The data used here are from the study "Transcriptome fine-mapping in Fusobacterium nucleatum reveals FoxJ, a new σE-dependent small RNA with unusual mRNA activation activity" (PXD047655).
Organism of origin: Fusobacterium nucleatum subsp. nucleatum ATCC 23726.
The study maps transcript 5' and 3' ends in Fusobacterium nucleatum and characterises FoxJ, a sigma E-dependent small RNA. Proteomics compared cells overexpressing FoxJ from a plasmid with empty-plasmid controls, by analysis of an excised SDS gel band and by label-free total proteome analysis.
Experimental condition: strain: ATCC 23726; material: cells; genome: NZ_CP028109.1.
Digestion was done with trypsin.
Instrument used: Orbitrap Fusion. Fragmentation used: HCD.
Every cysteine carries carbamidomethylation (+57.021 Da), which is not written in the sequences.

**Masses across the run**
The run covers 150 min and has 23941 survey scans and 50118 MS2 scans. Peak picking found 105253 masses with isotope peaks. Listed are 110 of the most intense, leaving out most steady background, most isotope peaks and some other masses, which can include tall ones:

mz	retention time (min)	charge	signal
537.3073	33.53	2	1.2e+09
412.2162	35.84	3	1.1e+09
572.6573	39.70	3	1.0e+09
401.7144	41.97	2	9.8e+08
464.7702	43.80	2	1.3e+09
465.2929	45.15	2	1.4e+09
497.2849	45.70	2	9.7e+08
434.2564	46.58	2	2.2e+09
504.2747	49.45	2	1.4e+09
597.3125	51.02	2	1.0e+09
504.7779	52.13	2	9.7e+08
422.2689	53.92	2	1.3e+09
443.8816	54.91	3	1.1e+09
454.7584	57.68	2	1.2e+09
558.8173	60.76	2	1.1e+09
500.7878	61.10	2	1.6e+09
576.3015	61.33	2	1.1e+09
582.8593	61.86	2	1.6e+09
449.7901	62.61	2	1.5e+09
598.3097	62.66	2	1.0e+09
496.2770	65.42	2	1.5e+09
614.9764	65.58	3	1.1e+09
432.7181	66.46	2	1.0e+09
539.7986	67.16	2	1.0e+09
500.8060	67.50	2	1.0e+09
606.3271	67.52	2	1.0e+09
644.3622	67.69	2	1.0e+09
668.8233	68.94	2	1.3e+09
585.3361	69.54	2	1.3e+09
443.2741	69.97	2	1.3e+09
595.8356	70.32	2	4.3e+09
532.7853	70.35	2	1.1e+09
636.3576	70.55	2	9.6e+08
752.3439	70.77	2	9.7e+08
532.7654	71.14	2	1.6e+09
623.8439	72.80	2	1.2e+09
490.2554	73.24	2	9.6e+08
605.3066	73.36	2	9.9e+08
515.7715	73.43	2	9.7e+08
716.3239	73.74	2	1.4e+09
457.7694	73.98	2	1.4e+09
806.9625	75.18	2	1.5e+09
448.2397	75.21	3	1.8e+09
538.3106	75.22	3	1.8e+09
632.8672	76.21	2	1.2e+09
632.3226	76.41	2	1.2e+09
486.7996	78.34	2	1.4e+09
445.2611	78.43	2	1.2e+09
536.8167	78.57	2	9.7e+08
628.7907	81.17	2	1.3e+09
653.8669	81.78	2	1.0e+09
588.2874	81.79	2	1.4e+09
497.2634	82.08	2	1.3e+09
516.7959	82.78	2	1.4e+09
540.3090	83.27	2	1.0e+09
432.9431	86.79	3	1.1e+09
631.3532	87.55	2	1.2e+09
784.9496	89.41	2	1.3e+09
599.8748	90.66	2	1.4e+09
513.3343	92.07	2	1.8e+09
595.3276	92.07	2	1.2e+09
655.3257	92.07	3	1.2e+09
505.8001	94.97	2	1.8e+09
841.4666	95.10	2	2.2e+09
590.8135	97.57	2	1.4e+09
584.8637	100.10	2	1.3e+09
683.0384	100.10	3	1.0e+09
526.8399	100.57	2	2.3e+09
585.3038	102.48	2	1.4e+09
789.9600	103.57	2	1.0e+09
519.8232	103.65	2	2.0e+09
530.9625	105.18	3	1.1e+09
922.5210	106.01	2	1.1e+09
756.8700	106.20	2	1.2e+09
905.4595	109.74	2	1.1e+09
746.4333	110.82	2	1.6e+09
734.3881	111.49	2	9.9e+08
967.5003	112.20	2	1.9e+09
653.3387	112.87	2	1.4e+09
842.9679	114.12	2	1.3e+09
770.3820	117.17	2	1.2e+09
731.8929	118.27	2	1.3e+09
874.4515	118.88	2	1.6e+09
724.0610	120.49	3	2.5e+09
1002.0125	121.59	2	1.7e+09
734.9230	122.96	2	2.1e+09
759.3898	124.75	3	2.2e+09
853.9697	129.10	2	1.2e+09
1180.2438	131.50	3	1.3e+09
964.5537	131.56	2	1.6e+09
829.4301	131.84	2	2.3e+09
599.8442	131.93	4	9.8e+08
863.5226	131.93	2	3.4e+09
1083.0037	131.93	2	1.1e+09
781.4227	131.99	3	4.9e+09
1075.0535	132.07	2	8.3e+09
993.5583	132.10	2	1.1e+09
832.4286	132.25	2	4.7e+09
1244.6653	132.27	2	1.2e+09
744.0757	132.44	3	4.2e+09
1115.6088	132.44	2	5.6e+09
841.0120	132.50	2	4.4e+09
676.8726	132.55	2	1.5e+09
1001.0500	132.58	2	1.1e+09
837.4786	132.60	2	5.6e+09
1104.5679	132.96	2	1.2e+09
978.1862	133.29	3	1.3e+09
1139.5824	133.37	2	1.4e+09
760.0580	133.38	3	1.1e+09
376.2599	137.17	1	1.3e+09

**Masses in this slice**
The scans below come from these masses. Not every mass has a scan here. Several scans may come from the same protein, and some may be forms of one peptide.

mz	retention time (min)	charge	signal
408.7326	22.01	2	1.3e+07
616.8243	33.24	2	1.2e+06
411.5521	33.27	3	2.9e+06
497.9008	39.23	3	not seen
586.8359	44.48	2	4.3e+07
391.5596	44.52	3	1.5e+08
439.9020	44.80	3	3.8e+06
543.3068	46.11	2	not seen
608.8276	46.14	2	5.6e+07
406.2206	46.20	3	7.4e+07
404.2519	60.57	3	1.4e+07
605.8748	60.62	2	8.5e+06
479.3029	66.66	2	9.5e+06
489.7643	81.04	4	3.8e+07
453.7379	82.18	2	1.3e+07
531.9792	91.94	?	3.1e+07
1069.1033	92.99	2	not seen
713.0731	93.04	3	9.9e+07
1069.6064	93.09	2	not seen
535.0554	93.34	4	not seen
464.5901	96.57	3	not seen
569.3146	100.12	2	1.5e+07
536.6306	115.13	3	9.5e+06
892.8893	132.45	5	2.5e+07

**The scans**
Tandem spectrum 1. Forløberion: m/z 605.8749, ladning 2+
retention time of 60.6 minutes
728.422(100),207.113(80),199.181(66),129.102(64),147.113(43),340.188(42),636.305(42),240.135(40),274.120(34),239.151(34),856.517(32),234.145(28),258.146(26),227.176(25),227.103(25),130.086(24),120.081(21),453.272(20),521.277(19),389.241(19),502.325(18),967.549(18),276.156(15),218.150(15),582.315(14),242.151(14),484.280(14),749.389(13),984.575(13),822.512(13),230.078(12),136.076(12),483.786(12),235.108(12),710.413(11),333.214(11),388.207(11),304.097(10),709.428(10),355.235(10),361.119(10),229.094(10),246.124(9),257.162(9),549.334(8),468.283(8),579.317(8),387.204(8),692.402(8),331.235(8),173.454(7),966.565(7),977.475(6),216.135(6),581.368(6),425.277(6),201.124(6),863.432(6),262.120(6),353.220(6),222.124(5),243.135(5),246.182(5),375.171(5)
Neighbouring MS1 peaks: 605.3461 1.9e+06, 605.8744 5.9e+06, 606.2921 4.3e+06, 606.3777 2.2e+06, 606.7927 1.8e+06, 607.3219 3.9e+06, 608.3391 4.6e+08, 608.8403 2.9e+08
Best match: LLQKPEILEK
P(correct): 99%
From: DNA 3'-5' helicase (pcrA, D5RAK1)
Annotation:
- 129.102: y1-H2O
- 130.086: y1-NH3
- 147.113: y1
- 199.181: a2
- 227.103: internal PE
- 227.176: b2
- 242.151: internal LQ
- 243.135: internal EI
- 257.162: internal QK
- 258.146: y2-H2O
- 276.156: y2
- 340.188: internal PEI
- 355.235: b3
- 389.241: y3
- 453.272: internal PEIL
- 468.283: internal KPEI
- 483.786: y8-H2O++
- 484.280: y8-NH3++
- 502.325: y4
- 549.334: y9++
- 582.315: internal PEILE
- 692.402: b6-NH3
- 709.428: b6
- 710.413: y6-H2O
- 728.422: y6
- 822.512: b7
- 856.517: y7
- 966.565: y8-H2O
- 967.549: y8-NH3
- 984.575: y8

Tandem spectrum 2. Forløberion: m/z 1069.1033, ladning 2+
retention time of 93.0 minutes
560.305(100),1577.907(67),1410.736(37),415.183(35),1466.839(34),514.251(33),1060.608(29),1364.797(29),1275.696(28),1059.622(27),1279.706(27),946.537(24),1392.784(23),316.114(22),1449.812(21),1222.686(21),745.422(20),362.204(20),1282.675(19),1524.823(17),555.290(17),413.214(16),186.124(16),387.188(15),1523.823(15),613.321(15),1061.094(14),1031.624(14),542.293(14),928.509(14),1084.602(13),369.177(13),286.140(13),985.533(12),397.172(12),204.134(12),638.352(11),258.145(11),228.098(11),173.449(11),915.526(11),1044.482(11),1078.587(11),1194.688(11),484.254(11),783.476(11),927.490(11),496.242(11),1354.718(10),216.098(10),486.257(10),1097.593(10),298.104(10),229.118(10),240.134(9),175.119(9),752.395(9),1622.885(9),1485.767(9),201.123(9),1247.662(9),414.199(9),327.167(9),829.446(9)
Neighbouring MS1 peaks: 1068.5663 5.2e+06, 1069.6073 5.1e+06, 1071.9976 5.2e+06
Best match: RVEIALTYIYGIGKPTSQK
P(correct): 99%
From: Small ribosomal subunit protein uS13 (rpsM, Q8RE41)
Annotation:
- 186.124: internal GK
- 201.123: internal VE-CO
- 216.098: internal SQ
- 229.118: internal VE
- 258.145: y2-NH3
- 286.140: internal PTS
- 362.204: y3
- 414.199: internal PTSQ
- 542.293: y5-H2O
- 560.305: y5
- 745.422: y7
- 783.476: b7
- 915.526: y9
- 946.537: b8
- 1031.624: a9
- 1059.622: b9
- 1078.587: y10
- 1194.688: a10
- 1222.686: b10
- 1279.706: b11
- 1364.797: a12
- 1392.784: b12
- 1449.812: b13
- 1577.907: b14
- 1622.885: y15-NH3

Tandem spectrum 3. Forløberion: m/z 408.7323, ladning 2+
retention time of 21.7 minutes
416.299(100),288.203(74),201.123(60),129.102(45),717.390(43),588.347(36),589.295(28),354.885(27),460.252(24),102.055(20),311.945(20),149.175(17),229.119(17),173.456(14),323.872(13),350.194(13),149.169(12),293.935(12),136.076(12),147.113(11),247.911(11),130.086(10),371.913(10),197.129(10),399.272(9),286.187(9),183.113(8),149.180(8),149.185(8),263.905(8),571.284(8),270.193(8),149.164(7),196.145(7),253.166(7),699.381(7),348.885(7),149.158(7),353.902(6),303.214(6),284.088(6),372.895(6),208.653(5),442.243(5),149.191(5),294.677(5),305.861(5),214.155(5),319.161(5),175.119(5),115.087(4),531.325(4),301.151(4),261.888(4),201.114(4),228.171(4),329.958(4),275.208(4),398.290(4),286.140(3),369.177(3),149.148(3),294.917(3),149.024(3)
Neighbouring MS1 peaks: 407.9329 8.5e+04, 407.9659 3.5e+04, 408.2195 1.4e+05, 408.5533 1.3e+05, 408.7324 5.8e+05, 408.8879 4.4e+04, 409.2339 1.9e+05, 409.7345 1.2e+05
Best match: VEGDLRK
P(correct): 99%
From: Small ribosomal subunit protein uS13 (rpsM, Q8RE41)
Annotation:
- 102.055: imm. E
- 129.102: y1-H2O
- 130.086: y1-NH3
- 147.113: y1
- 201.123: a2
- 229.119: b2
- 286.140: b3
- 286.187: y2-NH3
- 294.677: y5++
- 303.214: y2
- 350.194: y6-H2O++
- 398.290: y3-H2O
- 399.272: y3-NH3
- 416.299: y3
- 442.243: internal GDLR
- 531.325: y4
- 588.347: y5
- 699.381: y6-H2O
- 717.390: y6

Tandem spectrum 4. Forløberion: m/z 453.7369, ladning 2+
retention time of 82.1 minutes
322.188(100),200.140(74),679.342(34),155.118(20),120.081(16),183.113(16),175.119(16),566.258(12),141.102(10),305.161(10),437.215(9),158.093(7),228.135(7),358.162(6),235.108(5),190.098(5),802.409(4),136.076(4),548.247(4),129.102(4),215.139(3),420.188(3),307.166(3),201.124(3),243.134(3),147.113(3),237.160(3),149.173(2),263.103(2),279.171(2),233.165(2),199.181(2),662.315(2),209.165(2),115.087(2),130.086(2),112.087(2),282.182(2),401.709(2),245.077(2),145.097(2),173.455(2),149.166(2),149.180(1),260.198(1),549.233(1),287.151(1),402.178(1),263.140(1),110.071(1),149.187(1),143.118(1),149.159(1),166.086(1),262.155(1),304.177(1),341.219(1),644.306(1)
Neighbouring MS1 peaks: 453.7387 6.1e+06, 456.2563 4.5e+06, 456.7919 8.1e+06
Best match: NILEDFR
P(correct): 99%
From: AMP-binding enzyme (HMPREF0397_1293, D5RDK8)
Annotation:
- 112.087: imm. R-NH3
- 120.081: imm. F
- 158.093: y1-NH3
- 175.119: y1
- 200.140: a2
- 215.139: internal LE-CO
- 228.135: b2
- 235.108: internal DF-CO
- 243.134: internal LE
- 245.077: internal ED
- 263.103: internal DF
- 304.177: y2-H2O
- 305.161: y2-NH3
- 322.188: y2
- 341.219: b3
- 358.162: internal LED
- 420.188: y3-NH3
- 437.215: y3
- 548.247: y4-H2O
- 549.233: y4-NH3
- 566.258: y4
- 662.315: y5-NH3
- 679.342: y5

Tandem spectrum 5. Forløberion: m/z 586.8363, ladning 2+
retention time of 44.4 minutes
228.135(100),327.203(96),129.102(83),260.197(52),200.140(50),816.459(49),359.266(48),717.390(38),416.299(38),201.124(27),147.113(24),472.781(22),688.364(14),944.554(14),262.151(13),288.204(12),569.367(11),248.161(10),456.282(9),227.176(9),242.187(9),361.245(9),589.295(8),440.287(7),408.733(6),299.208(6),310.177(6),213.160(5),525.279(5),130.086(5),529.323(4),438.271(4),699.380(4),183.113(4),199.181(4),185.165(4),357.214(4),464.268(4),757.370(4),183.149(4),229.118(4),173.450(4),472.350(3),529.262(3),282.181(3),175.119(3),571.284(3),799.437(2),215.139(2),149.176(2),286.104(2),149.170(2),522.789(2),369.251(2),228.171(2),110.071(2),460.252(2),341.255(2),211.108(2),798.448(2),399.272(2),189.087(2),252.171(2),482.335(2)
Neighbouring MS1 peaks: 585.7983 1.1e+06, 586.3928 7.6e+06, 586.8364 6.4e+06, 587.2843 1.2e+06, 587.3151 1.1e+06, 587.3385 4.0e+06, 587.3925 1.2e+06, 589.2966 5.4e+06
Compared with scan 3, this peptide measures about 356.21 Da heavier. Shared peaks include that scan's y1, y3 and y6. Shifted by that mass, divided by the ion's charge: scan 3's y5 to 944.554 (y8 here), y5++ to 472.781 (y8++ here).
Best match: DIKVEGDLRK
P(correct): 99%
From: Small ribosomal subunit protein uS13 (rpsM, Q8RE41)
Annotation:
- 129.102: y1-H2O
- 130.086: y1-NH3
- 147.113: y1
- 201.124: a2
- 211.108: b2-H2O
- 229.118: b2
- 341.255: internal IKV
- 357.214: b3
- 399.272: y3-NH3
- 408.733: y7++
- 416.299: y3
- 438.271: b4-H2O
- 456.282: b4
- 464.268: y8-NH3++
- 472.781: y8++
- 529.323: y9++
- 699.380: y6-H2O
- 717.390: y6
- 757.370: b7
- 798.448: y7-H2O
- 799.437: y7-NH3
- 816.459: y7
- 944.554: y8

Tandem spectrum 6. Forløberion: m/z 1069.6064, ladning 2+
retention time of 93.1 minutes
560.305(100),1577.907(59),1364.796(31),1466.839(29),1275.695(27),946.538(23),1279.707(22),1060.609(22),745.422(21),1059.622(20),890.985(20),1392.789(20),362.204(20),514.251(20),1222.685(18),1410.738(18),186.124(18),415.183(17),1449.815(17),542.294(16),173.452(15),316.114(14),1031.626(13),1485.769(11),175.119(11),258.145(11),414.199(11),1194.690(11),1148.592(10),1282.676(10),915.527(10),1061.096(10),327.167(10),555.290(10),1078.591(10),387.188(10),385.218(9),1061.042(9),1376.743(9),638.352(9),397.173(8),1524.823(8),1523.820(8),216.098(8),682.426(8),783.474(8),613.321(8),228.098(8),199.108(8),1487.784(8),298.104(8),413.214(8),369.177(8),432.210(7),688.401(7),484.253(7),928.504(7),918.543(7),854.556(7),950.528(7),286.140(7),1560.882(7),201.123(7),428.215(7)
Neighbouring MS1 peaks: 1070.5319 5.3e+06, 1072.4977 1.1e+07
Best match: RVEIALTYIYGIGKPTSQK with an M+1 precursor
P(correct): 99%
From: Small ribosomal subunit protein uS13 (rpsM, Q8RE41)
Annotation:
- 186.124: internal GK
- 199.108: internal PT
- 216.098: internal SQ
- 258.145: y2-NH3
- 286.140: internal PTS
- 362.204: y3
- 385.218: b3
- 414.199: internal PTSQ
- 542.294: y5-H2O
- 560.305: y5
- 682.426: b6
- 688.401: y6
- 745.422: y7
- 783.474: b7
- 915.527: y9
- 918.543: a8
- 946.538: b8
- 1031.626: a9
- 1059.622: b9
- 1078.591: y10
- 1194.690: a10
- 1222.685: b10
- 1279.707: b11
- 1364.796: a12
- 1392.789: b12
- 1449.815: b13
- 1560.882: b14-NH3
- 1577.907: b14

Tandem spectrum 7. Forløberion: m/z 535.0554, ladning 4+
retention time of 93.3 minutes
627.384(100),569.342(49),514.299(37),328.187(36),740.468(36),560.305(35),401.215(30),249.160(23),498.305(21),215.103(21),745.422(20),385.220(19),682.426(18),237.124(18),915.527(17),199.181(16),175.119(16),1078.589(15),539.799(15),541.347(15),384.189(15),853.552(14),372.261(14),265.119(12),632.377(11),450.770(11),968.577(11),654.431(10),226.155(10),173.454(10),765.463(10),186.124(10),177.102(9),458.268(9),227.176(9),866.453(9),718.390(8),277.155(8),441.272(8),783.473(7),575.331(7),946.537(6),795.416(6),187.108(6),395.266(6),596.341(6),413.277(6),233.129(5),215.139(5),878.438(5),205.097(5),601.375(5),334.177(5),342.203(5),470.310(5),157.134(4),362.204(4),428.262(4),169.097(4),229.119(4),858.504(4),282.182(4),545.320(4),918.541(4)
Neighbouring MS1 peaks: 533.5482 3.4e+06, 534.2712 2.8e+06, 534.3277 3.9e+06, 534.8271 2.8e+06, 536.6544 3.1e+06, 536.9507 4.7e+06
Same neutral mass as scan 2, in a different charge state and at about the same time. The peaks in common include that scan's b7, b8, y3, y5, y7, y9 and y10.
Best match: RVEIALTYIYGIGKPTSQK
P(correct): 99%
From: Small ribosomal subunit protein uS13 (rpsM, Q8RE41)
Annotation:
- 334.177: internal IYG
- 342.203: internal VEI
- 362.204: y3
- 385.220: b3
- 458.268: y9++
- 470.310: a4
- 498.305: b4
- 539.799: y10++
- 541.347: a5
- 560.305: y5
- 569.342: b5
- 596.341: y11++
- 654.431: a6
- 682.426: b6
- 745.422: y7
- 765.463: b7-H2O
- 783.473: b7
- 858.504: y8
- 915.527: y9
- 918.541: a8
- 946.537: b8
- 1078.589: y10
Likely co-fragmented peptide: VDLIIIPER, charge 2, m/z 534.33; its peaks: y1 175.119, b2 215.103, b3 328.187, y3 401.215, b4 441.272, y4 514.299, y5 627.384, y6 740.468, y7 853.552, y8 968.577

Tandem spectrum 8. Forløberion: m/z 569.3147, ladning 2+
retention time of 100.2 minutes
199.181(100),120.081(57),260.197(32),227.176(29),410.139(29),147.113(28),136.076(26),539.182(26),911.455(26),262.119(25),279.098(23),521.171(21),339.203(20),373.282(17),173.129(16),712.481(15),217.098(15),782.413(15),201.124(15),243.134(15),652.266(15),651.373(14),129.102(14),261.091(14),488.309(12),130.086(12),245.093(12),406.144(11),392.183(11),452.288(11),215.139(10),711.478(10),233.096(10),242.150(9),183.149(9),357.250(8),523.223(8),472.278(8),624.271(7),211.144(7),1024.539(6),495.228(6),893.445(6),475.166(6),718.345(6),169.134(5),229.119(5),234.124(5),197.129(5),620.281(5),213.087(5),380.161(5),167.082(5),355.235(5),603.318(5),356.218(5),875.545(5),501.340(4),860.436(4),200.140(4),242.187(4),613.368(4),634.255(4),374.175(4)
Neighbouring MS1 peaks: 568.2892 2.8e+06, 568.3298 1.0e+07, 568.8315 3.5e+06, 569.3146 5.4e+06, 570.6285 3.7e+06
Best match: LLEMYDIIK
P(correct): 50%
Next best: ILEMYDIIK, probability 50%
Mass alone cannot separate the I and L versions.
From: DNA 3'-5' helicase (pcrA, D5RAK1)
Annotation for the leading candidate:
- 129.102: y1-H2O
- 130.086: y1-NH3
- 136.076: imm. Y
- 147.113: y1
- 199.181: a2
- 227.176: b2
- 242.187: y2-H2O
- 260.197: y2
- 356.218: b3
- 373.282: y3
- 374.175: internal LEM
- 392.183: internal YDI
- 410.139: internal MYD
- 488.309: y4
- 523.223: internal MYDI
- 539.182: internal EMYD
- 651.373: y5
- 782.413: y6
- 893.445: y7-H2O
- 911.455: y7
- 1024.539: y8

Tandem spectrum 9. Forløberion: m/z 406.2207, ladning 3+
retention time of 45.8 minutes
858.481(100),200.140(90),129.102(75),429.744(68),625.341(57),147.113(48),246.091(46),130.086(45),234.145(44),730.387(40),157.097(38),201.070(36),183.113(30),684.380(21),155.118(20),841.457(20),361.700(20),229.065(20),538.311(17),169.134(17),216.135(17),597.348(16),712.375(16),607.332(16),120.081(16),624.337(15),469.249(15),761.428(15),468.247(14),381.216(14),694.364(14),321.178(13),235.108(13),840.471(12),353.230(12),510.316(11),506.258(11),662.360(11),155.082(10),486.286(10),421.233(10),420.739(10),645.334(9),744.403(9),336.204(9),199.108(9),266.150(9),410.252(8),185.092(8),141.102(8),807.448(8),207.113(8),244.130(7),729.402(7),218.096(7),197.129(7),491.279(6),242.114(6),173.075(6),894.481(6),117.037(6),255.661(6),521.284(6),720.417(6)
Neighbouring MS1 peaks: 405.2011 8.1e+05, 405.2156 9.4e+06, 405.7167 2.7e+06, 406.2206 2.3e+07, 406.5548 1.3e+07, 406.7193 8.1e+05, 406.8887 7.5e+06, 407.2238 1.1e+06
Best match: MNLPVRGQSSK
P(correct): 99%
From: Small ribosomal subunit protein uS13 (rpsM, Q8RE41)
Annotation:
- 129.102: y1-H2O
- 130.086: y1-NH3
- 147.113: y1
- 169.134: internal PV-CO
- 197.129: internal PV
- 216.135: y2-H2O
- 218.096: a2
- 229.065: b2-NH3
- 234.145: y2
- 246.091: b2
- 321.178: y3
- 353.230: internal PVR
- 381.216: y7++
- 410.252: internal PVRG
- 420.739: y8-H2O++
- 421.233: y8-NH3++
- 429.744: y8++
- 486.286: y9++
- 506.258: y5
- 538.311: internal PVRGQ
- 625.341: internal PVRGQS
- 645.334: y6-NH3
- 662.360: y6
- 744.403: y7-NH3
- 761.428: y7
- 840.471: y8-H2O
- 841.457: y8-NH3
- 858.481: y8

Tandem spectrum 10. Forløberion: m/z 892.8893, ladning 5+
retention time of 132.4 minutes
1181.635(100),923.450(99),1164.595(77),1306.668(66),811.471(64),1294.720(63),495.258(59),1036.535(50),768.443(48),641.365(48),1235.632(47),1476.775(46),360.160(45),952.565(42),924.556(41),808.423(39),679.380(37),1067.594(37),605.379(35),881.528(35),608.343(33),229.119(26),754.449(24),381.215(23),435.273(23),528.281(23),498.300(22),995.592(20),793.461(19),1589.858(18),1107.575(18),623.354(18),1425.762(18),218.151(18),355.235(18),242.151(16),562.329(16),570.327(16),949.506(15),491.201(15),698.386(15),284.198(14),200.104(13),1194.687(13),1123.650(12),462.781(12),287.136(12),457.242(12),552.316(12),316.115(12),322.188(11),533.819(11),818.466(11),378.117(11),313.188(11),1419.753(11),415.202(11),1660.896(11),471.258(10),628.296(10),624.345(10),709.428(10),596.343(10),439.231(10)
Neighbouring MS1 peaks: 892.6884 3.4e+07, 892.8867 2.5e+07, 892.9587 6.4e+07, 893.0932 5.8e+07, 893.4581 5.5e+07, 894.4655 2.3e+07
Best match: not identified
A peptide near this m/z would explain some peaks: LDMMLNDALYGILFR, charge 2, m/z 892.96; its peaks: b2 229.119, y2 322.188, b3 360.160, y3 435.273, b4 491.201, y5 605.379, y6 768.443, y7 881.528, y8 952.565, y9 1067.594, y10 1181.635, y11 1294.720, y12 1425.762

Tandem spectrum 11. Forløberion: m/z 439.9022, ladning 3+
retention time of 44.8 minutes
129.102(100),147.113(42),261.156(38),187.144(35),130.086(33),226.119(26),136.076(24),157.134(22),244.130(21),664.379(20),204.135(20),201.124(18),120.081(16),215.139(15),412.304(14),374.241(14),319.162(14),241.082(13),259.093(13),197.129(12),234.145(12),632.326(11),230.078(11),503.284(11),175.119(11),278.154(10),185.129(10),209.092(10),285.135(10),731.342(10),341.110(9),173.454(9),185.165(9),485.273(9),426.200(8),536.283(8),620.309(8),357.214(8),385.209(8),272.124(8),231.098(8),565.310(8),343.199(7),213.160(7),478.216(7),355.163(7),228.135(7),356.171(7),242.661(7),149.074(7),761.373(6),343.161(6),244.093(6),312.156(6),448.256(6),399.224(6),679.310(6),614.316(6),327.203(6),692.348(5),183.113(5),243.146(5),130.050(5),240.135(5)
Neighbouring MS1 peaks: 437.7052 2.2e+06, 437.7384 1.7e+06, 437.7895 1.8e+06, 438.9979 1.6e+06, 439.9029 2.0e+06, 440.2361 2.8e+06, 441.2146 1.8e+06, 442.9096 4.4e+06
Best match: VKDLTEEEINK
P(correct): 99%
From: Small ribosomal subunit protein uS13 (rpsM, Q8RE41)
Annotation:
- 129.102: y1-H2O
- 130.086: y1-NH3
- 147.113: y1
- 243.146: y2-H2O
- 244.130: y2-NH3
- 261.156: y2
- 343.199: b3
- 357.214: y3-NH3
- 374.241: y3
- 485.273: y4-H2O
- 503.284: y4
- 614.316: y5-H2O
- 632.326: y5
- 761.373: y6

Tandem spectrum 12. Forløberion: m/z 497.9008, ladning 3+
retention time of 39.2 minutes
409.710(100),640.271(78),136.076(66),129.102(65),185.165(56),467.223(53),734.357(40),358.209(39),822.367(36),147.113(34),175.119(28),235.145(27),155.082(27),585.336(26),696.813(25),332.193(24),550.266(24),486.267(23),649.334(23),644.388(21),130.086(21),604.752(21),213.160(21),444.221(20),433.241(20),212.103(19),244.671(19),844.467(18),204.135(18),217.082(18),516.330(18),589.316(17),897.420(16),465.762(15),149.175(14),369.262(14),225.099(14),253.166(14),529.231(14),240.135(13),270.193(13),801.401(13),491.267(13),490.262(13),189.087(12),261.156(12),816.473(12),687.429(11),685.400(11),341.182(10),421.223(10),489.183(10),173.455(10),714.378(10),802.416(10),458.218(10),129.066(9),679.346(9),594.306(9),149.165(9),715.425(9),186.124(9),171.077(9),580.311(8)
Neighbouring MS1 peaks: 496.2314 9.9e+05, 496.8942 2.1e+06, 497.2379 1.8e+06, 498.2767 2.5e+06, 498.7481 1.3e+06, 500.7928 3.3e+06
Best match: VLACDN(deam)GRDEVSR
P(correct): 99%
From: DNA 3'-5' helicase (pcrA, D5RAK1)
Annotation:
- 175.119: y1
- 185.165: a2
- 213.160: b2
- 409.710: y7++
- 458.218: y8-H2O++
- 467.223: y8++
- 490.262: y4
- 604.752: y10++
- 640.271: y11++
- 696.813: y12++

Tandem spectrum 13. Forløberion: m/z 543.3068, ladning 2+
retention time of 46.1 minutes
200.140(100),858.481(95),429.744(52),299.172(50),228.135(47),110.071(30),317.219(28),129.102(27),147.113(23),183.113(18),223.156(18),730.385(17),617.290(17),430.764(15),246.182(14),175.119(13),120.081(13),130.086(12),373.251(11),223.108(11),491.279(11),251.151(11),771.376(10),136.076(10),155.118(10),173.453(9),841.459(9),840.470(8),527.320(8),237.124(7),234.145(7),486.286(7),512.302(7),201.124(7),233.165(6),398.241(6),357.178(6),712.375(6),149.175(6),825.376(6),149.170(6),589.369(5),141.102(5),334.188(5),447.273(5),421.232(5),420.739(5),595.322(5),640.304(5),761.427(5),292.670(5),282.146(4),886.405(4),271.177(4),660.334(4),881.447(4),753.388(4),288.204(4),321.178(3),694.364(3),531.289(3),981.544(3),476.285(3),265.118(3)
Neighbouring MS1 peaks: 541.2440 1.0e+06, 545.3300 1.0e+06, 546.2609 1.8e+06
Compared with scan 9, the neutral mass is about 131.04 Da lighter. Recurring here: scan 9's y1, y2, y3, y7, y8, y8++ and y9++.
Best match: NLPVRGQSSK
P(correct): 99%
From: Small ribosomal subunit protein uS13 (rpsM, Q8RE41)
Annotation:
- 129.102: y1-H2O
- 130.086: y1-NH3
- 147.113: y1
- 200.140: a2
- 228.135: b2
- 234.145: y2
- 321.178: y3
- 420.739: y8-H2O++
- 421.232: y8-NH3++
- 429.744: y8++
- 486.286: y9++
- 761.427: y7
- 840.470: y8-H2O
- 841.459: y8-NH3
- 858.481: y8

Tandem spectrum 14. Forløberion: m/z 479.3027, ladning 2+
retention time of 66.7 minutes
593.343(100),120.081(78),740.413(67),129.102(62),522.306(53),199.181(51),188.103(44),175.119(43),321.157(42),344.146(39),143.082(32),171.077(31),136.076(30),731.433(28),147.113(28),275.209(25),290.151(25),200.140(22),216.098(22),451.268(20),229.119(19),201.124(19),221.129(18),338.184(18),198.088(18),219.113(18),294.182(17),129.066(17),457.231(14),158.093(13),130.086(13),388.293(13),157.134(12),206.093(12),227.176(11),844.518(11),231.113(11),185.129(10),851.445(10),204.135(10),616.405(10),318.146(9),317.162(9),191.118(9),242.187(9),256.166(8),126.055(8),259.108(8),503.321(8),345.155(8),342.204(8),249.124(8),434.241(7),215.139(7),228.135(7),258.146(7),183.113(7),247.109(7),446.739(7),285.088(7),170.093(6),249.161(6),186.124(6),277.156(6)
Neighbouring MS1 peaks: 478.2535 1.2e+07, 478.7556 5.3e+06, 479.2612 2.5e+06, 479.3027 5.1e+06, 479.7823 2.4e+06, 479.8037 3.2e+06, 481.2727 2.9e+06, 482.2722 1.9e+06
Best match: LLDIDIKK
P(correct): 98%
From: DNA 3'-5' helicase (pcrA, D5RAK1)
Annotation:
- 129.102: y1-H2O
- 130.086: y1-NH3
- 147.113: y1
- 199.181: a2
- 227.176: b2
- 275.209: y2
- 342.204: b3
- 388.293: y3
- 503.321: y4
- 616.405: y5
- 731.433: y6
- 844.518: y7

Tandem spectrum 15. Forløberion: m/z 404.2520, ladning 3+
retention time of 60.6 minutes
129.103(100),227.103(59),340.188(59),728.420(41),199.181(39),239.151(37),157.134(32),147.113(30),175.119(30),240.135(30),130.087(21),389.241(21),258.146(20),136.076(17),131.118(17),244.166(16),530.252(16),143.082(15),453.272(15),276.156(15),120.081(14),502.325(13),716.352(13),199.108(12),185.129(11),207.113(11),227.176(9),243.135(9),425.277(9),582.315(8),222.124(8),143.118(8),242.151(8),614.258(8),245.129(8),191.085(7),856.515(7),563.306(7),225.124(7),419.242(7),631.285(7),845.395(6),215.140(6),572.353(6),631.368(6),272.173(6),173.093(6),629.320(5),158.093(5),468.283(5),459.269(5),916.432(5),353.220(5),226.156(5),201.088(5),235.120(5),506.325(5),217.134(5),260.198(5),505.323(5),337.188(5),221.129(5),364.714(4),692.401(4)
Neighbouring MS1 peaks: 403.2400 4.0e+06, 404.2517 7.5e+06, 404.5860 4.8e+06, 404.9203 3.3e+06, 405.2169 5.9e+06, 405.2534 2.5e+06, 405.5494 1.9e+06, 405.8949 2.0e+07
The same neutral mass as scan 1, at another charge and at about the same time. Shared peaks include scan 1's b2, y1, y2, y3, y4, y6 and y7.
Best match: LLQKPEILEK
P(correct): 99%
From: DNA 3'-5' helicase (pcrA, D5RAK1)
Annotation:
- 129.103: y1-H2O
- 130.087: y1-NH3
- 147.113: y1
- 199.181: a2
- 227.176: b2
- 258.146: y2-H2O
- 276.156: y2
- 340.188: internal PEI
- 364.714: y6++
- 389.241: y3
- 453.272: internal PEIL
- 468.283: internal KPEI
- 502.325: y4
- 582.315: internal PEILE
- 631.368: y5
- 692.401: b6-NH3
- 728.420: y6
- 856.515: y7

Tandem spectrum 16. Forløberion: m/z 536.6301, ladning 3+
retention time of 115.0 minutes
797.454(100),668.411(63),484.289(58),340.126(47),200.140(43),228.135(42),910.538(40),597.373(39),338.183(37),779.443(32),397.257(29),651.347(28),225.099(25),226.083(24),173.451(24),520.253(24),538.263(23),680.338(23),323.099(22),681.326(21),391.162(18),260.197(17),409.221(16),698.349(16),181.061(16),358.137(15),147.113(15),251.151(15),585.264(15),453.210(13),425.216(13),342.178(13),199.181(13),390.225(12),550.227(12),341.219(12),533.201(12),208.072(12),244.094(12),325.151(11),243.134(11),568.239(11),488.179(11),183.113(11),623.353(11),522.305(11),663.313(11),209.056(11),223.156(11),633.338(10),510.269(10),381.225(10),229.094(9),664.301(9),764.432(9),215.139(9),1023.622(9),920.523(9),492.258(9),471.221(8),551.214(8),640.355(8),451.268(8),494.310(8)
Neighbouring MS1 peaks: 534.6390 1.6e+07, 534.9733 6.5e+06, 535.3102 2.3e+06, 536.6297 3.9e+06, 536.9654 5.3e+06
Best match: ENNLNLLEALSHIK
P(correct): 99%
From: DNA 3'-5' helicase (pcrA, D5RAK1)
Annotation:
- 147.113: y1
- 200.140: internal NL-CO
- 215.139: internal LE-CO
- 223.156: internal HI-CO
- 225.099: internal SH
- 226.083: b2-H2O
- 228.135: internal NL
- 229.094: internal NN
- 243.134: internal LE
- 244.094: b2
- 251.151: internal HI
- 260.197: y2
- 338.183: internal LSH
- 340.126: b3-H2O
- 341.219: internal LNL
- 342.178: internal NNL
- 358.137: b3
- 390.225: y7-H2O++
- 397.257: y3
- 409.221: internal ALSH
- 451.268: internal LSHI
- 453.210: b4-H2O
- 471.221: b4
- 484.289: y4
- 568.239: b5-NH3
- 585.264: b5
- 597.373: y5
- 668.411: y6
- 680.338: b6-H2O
- 681.326: b6-NH3
- 698.349: b6
- 779.443: y7-H2O
- 797.454: y7
- 910.538: y8
- 1023.622: y9

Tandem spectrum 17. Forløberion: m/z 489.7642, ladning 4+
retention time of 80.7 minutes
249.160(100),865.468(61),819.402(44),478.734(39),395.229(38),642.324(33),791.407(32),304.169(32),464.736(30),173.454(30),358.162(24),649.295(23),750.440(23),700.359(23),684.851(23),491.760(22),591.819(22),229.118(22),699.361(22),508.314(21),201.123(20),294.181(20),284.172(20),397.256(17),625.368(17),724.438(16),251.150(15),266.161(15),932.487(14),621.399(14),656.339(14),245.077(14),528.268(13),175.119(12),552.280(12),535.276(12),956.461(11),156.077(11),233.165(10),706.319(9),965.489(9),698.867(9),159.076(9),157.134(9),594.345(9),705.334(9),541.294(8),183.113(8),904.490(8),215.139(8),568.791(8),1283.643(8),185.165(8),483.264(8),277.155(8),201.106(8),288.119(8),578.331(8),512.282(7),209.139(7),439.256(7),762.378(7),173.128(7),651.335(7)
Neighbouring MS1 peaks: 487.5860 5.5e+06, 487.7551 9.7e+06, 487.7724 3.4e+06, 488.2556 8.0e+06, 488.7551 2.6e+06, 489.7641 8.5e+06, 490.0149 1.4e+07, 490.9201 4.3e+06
Best match: no reliable match

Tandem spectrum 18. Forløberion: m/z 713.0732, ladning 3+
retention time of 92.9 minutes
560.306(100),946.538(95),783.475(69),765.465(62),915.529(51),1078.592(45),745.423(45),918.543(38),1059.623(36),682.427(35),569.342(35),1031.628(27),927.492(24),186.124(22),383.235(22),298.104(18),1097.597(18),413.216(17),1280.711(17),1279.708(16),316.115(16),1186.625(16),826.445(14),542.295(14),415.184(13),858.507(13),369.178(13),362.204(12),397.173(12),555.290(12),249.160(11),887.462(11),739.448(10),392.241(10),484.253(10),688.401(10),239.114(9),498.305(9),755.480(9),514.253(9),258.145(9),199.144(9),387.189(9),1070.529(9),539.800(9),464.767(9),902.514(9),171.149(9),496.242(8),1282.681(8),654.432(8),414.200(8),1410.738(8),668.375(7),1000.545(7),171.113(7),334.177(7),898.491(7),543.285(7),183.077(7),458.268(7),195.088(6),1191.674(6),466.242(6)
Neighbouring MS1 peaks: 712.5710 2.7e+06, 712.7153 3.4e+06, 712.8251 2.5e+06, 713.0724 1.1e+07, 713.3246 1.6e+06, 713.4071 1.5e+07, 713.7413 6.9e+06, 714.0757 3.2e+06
The same neutral mass as scan 7, in a different charge state and at about the same time. Shared peaks include scan 7's y3, y5, y7, y8, y9, y9++, y10 and y10++.
Best match: RVEIALTYIYGIGKPTSQK
P(correct): 99%
From: Small ribosomal subunit protein uS13 (rpsM, Q8RE41)
Annotation:
- 171.113: internal GI
- 186.124: internal GK
- 258.145: y2-NH3
- 334.177: internal IYG
- 362.204: y3
- 383.235: b7-H2O++
- 392.241: b7++
- 414.200: internal PTSQ
- 458.268: y9++
- 464.767: b8-H2O++
- 498.305: b4
- 539.800: y10++
- 542.295: y5-H2O
- 543.285: y5-NH3
- 560.306: y5
- 569.342: b5
- 654.432: a6
- 682.427: b6
- 688.401: y6
- 745.423: y7
- 755.480: a7
- 765.465: b7-H2O
- 783.475: b7
- 858.507: y8
- 915.529: y9
- 918.543: a8
- 946.538: b8
- 1031.628: a9
- 1059.623: b9
- 1078.592: y10
- 1191.674: y11
- 1279.708: b11
- 1280.711: b11 M+1

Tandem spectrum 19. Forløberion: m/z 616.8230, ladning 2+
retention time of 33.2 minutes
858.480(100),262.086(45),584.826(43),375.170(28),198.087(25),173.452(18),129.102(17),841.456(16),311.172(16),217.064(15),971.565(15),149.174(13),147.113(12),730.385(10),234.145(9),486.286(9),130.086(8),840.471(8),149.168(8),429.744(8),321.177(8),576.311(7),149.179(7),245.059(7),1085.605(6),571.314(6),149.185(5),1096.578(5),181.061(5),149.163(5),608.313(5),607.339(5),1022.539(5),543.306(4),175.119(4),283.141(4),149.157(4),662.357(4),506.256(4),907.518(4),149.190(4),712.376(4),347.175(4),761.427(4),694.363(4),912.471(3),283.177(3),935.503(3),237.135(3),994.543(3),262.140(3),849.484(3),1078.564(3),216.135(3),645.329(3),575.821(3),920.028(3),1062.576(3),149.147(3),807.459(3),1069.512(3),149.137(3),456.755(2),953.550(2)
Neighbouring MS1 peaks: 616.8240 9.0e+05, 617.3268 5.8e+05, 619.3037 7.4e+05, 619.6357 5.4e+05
Against scan 9, this peptide measures about 15.99 Da heavier. Recurring here: scan 9's y2, y3, y5, y6, y7, y8, y8++ and y9++. Moved by the same mass: scan 9's b2 to 262.086.
Best match: M(ox)NLPVRGQSSK
P(correct): 99%
From: Small ribosomal subunit protein uS13 (rpsM, Q8RE41)
Annotation:
- 129.102: y1-H2O
- 130.086: y1-NH3
- 147.113: y1
- 198.087: b2-CH4SO
- 216.135: y2-H2O
- 234.145: y2
- 245.059: b2-NH3
- 262.086: b2
- 311.172: b3-CH4SO
- 321.177: y3
- 347.175: a3
- 375.170: b3
- 429.744: y8++
- 486.286: y9++
- 506.256: y5
- 543.306: y10++
- 584.826: p-CH4SO++
- 608.313: p-NH3++
- 645.329: y6-NH3
- 662.357: y6
- 761.427: y7
- 840.471: y8-H2O
- 841.456: y8-NH3
- 858.480: y8
- 912.471: b8
- 935.503: b9-CH4SO
- 953.550: y9-H2O
- 971.565: y9
- 1022.539: b10-CH4SO
- 1069.512: b10-NH3
- 1085.605: y10

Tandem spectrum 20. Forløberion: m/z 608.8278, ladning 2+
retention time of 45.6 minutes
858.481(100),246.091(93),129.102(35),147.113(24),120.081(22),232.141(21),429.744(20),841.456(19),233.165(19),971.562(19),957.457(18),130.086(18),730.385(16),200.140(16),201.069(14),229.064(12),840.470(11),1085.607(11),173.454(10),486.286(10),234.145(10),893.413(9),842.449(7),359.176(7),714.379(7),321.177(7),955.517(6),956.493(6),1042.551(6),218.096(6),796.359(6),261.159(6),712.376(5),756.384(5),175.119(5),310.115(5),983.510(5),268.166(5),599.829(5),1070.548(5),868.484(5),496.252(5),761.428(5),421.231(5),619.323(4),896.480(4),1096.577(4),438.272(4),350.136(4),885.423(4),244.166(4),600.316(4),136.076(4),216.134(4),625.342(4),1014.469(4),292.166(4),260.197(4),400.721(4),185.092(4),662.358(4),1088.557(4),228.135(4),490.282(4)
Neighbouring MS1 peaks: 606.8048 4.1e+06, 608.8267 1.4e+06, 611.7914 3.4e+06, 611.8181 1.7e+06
The same neutral mass as scan 9, in a different charge state and at about the same time. Shared peaks include scan 9's y1, y2, y3, y6, y7, y8, y8++ and y9++.
Best match: MNLPVRGQSSK
P(correct): 99%
From: Small ribosomal subunit protein uS13 (rpsM, Q8RE41)
Annotation:
- 129.102: y1-H2O
- 130.086: y1-NH3
- 147.113: y1
- 200.140: internal NL-CO
- 216.134: y2-H2O
- 218.096: a2
- 228.135: internal NL
- 229.064: b2-NH3
- 234.145: y2
- 246.091: b2
- 321.177: y3
- 359.176: b3
- 421.231: y8-NH3++
- 429.744: y8++
- 486.286: y9++
- 599.829: p-H2O++
- 600.316: p-NH3++
- 625.342: internal PVRGQS
- 662.358: y6
- 761.428: y7
- 840.470: y8-H2O
- 841.456: y8-NH3
- 858.481: y8
- 868.484: a8
- 896.480: b8
- 955.517: a9
- 971.562: y9
- 983.510: b9
- 1042.551: a10
- 1070.548: b10
- 1085.607: y10

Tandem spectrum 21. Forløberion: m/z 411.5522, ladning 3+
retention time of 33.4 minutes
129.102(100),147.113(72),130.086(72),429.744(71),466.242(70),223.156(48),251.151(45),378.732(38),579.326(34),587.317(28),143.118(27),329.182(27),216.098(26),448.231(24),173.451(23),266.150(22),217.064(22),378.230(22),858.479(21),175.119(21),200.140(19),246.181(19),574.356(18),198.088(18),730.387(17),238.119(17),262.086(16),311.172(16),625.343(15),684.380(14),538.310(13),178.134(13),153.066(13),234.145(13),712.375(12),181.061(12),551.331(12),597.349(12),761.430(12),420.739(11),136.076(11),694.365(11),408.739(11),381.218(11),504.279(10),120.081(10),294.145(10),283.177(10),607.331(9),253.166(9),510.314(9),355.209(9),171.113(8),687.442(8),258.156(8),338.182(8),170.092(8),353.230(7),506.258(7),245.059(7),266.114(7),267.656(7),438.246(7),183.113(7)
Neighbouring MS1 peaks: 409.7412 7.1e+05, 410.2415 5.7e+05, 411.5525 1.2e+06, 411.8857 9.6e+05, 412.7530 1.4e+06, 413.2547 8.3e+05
The same neutral mass as scan 19, at another charge and at about the same time. Recurring here: that scan's b2, y1, y2, y5, y7, y8 and y8++.
Best match: M(ox)NLPVRGQSSK
P(correct): 99%
From: Small ribosomal subunit protein uS13 (rpsM, Q8RE41)
Annotation:
- 129.102: y1-H2O
- 130.086: y1-NH3
- 147.113: y1
- 198.088: b2-CH4SO
- 234.145: y2
- 245.059: b2-NH3
- 262.086: b2
- 311.172: b3-CH4SO
- 353.230: internal PVR
- 381.218: y7++
- 420.739: y8-H2O++
- 429.744: y8++
- 448.231: b8-NH3++
- 506.258: y5
- 538.310: internal PVRGQ
- 625.343: internal PVRGQS
- 761.430: y7
- 858.479: y8

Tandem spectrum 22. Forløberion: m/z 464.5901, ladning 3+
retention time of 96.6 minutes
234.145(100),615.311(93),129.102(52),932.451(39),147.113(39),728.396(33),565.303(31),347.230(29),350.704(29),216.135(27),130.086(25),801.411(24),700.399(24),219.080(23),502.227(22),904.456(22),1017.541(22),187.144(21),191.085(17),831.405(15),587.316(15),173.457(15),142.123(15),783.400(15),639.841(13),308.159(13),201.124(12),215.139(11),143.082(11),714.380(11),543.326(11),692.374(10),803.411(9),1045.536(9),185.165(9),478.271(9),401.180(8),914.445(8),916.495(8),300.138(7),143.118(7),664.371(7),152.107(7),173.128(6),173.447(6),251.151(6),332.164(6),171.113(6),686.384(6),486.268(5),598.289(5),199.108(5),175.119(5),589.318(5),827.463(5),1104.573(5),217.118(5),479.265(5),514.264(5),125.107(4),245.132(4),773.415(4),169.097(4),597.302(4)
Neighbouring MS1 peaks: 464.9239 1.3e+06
Best match: LTERDIVSMISK
P(correct): 50%
Next best: LTERDLVSMISK, probability 50%
Mass alone cannot separate the I and L versions.
From: DNA 3'-5' helicase (pcrA, D5RAK1)
Annotation for the leading candidate:
- 129.102: y1-H2O
- 130.086: y1-NH3
- 147.113: y1
- 173.128: internal IS-CO
- 187.144: a2
- 191.085: internal SM-CO
- 201.124: internal IS
- 215.139: b2
- 216.135: y2-H2O
- 217.118: y2-NH3
- 219.080: internal SM
- 234.145: y2
- 245.132: internal MI
- 308.159: b5++
- 332.164: internal SMI
- 347.230: y3
- 401.180: internal ERD
- 478.271: y4
- 502.227: internal TERD
- 514.264: b9-H2O++
- 565.303: y5
- 587.316: a5
- 589.318: y10++
- 597.302: b5-H2O
- 598.289: b5-NH3
- 615.311: b5
- 639.841: y11++
- 664.371: y6
- 700.399: a6
- 728.396: b6
- 827.463: b7
- 1017.541: a9
- 1045.536: b9

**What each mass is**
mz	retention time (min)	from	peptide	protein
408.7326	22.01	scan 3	VEGDLRK	rpsM
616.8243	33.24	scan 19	M(ox)NLPVRGQSSK	rpsM
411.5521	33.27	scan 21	M(ox)NLPVRGQSSK	rpsM
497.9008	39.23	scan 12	VLACDN(deam)GRDEVSR	pcrA
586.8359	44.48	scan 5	DIKVEGDLRK	rpsM
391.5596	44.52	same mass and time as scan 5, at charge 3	DIKVEGDLRK	rpsM
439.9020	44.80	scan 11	VKDLTEEEINK	rpsM
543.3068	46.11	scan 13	NLPVRGQSSK	rpsM
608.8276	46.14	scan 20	MNLPVRGQSSK	rpsM
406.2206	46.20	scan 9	MNLPVRGQSSK	rpsM
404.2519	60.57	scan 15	LLQKPEILEK	pcrA
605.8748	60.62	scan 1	LLQKPEILEK	pcrA
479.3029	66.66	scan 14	LLDIDIKK	pcrA
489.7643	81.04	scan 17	unknown	-
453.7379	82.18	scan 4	NILEDFR	AMP-binding enzyme (D5RDK8)
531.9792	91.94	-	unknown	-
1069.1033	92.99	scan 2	RVEIALTYIYGIGKPTSQK	rpsM
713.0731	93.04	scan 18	RVEIALTYIYGIGKPTSQK	rpsM
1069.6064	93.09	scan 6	RVEIALTYIYGIGKPTSQK with an M+1 precursor	rpsM
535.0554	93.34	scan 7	RVEIALTYIYGIGKPTSQK	rpsM
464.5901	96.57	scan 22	LTERDIVSMISK (I or L uncertain)	pcrA
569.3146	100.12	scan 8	LLEMYDIIK (I or L uncertain)	pcrA
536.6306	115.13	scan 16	ENNLNLLEALSHIK	pcrA
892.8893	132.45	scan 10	unknown	-

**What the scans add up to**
- Scans 1, 8, 12, 14, 15, 16 and 22: 6 peptides of DNA 3'-5' helicase (pcrA, D5RAK1). These scans cover residues 140-151, 198-207, 318-330, 430-443, 456-464 and 634-641 of its 739 residues.
- Scans 2, 3, 5, 6, 7, 9, 11, 13, 18, 19, 20 and 21: 6 peptides of Small ribosomal subunit protein uS13 (rpsM, Q8RE41). These scans cover residues 14-32, 45-55, 62-71 and 93-103 of its 118 residues.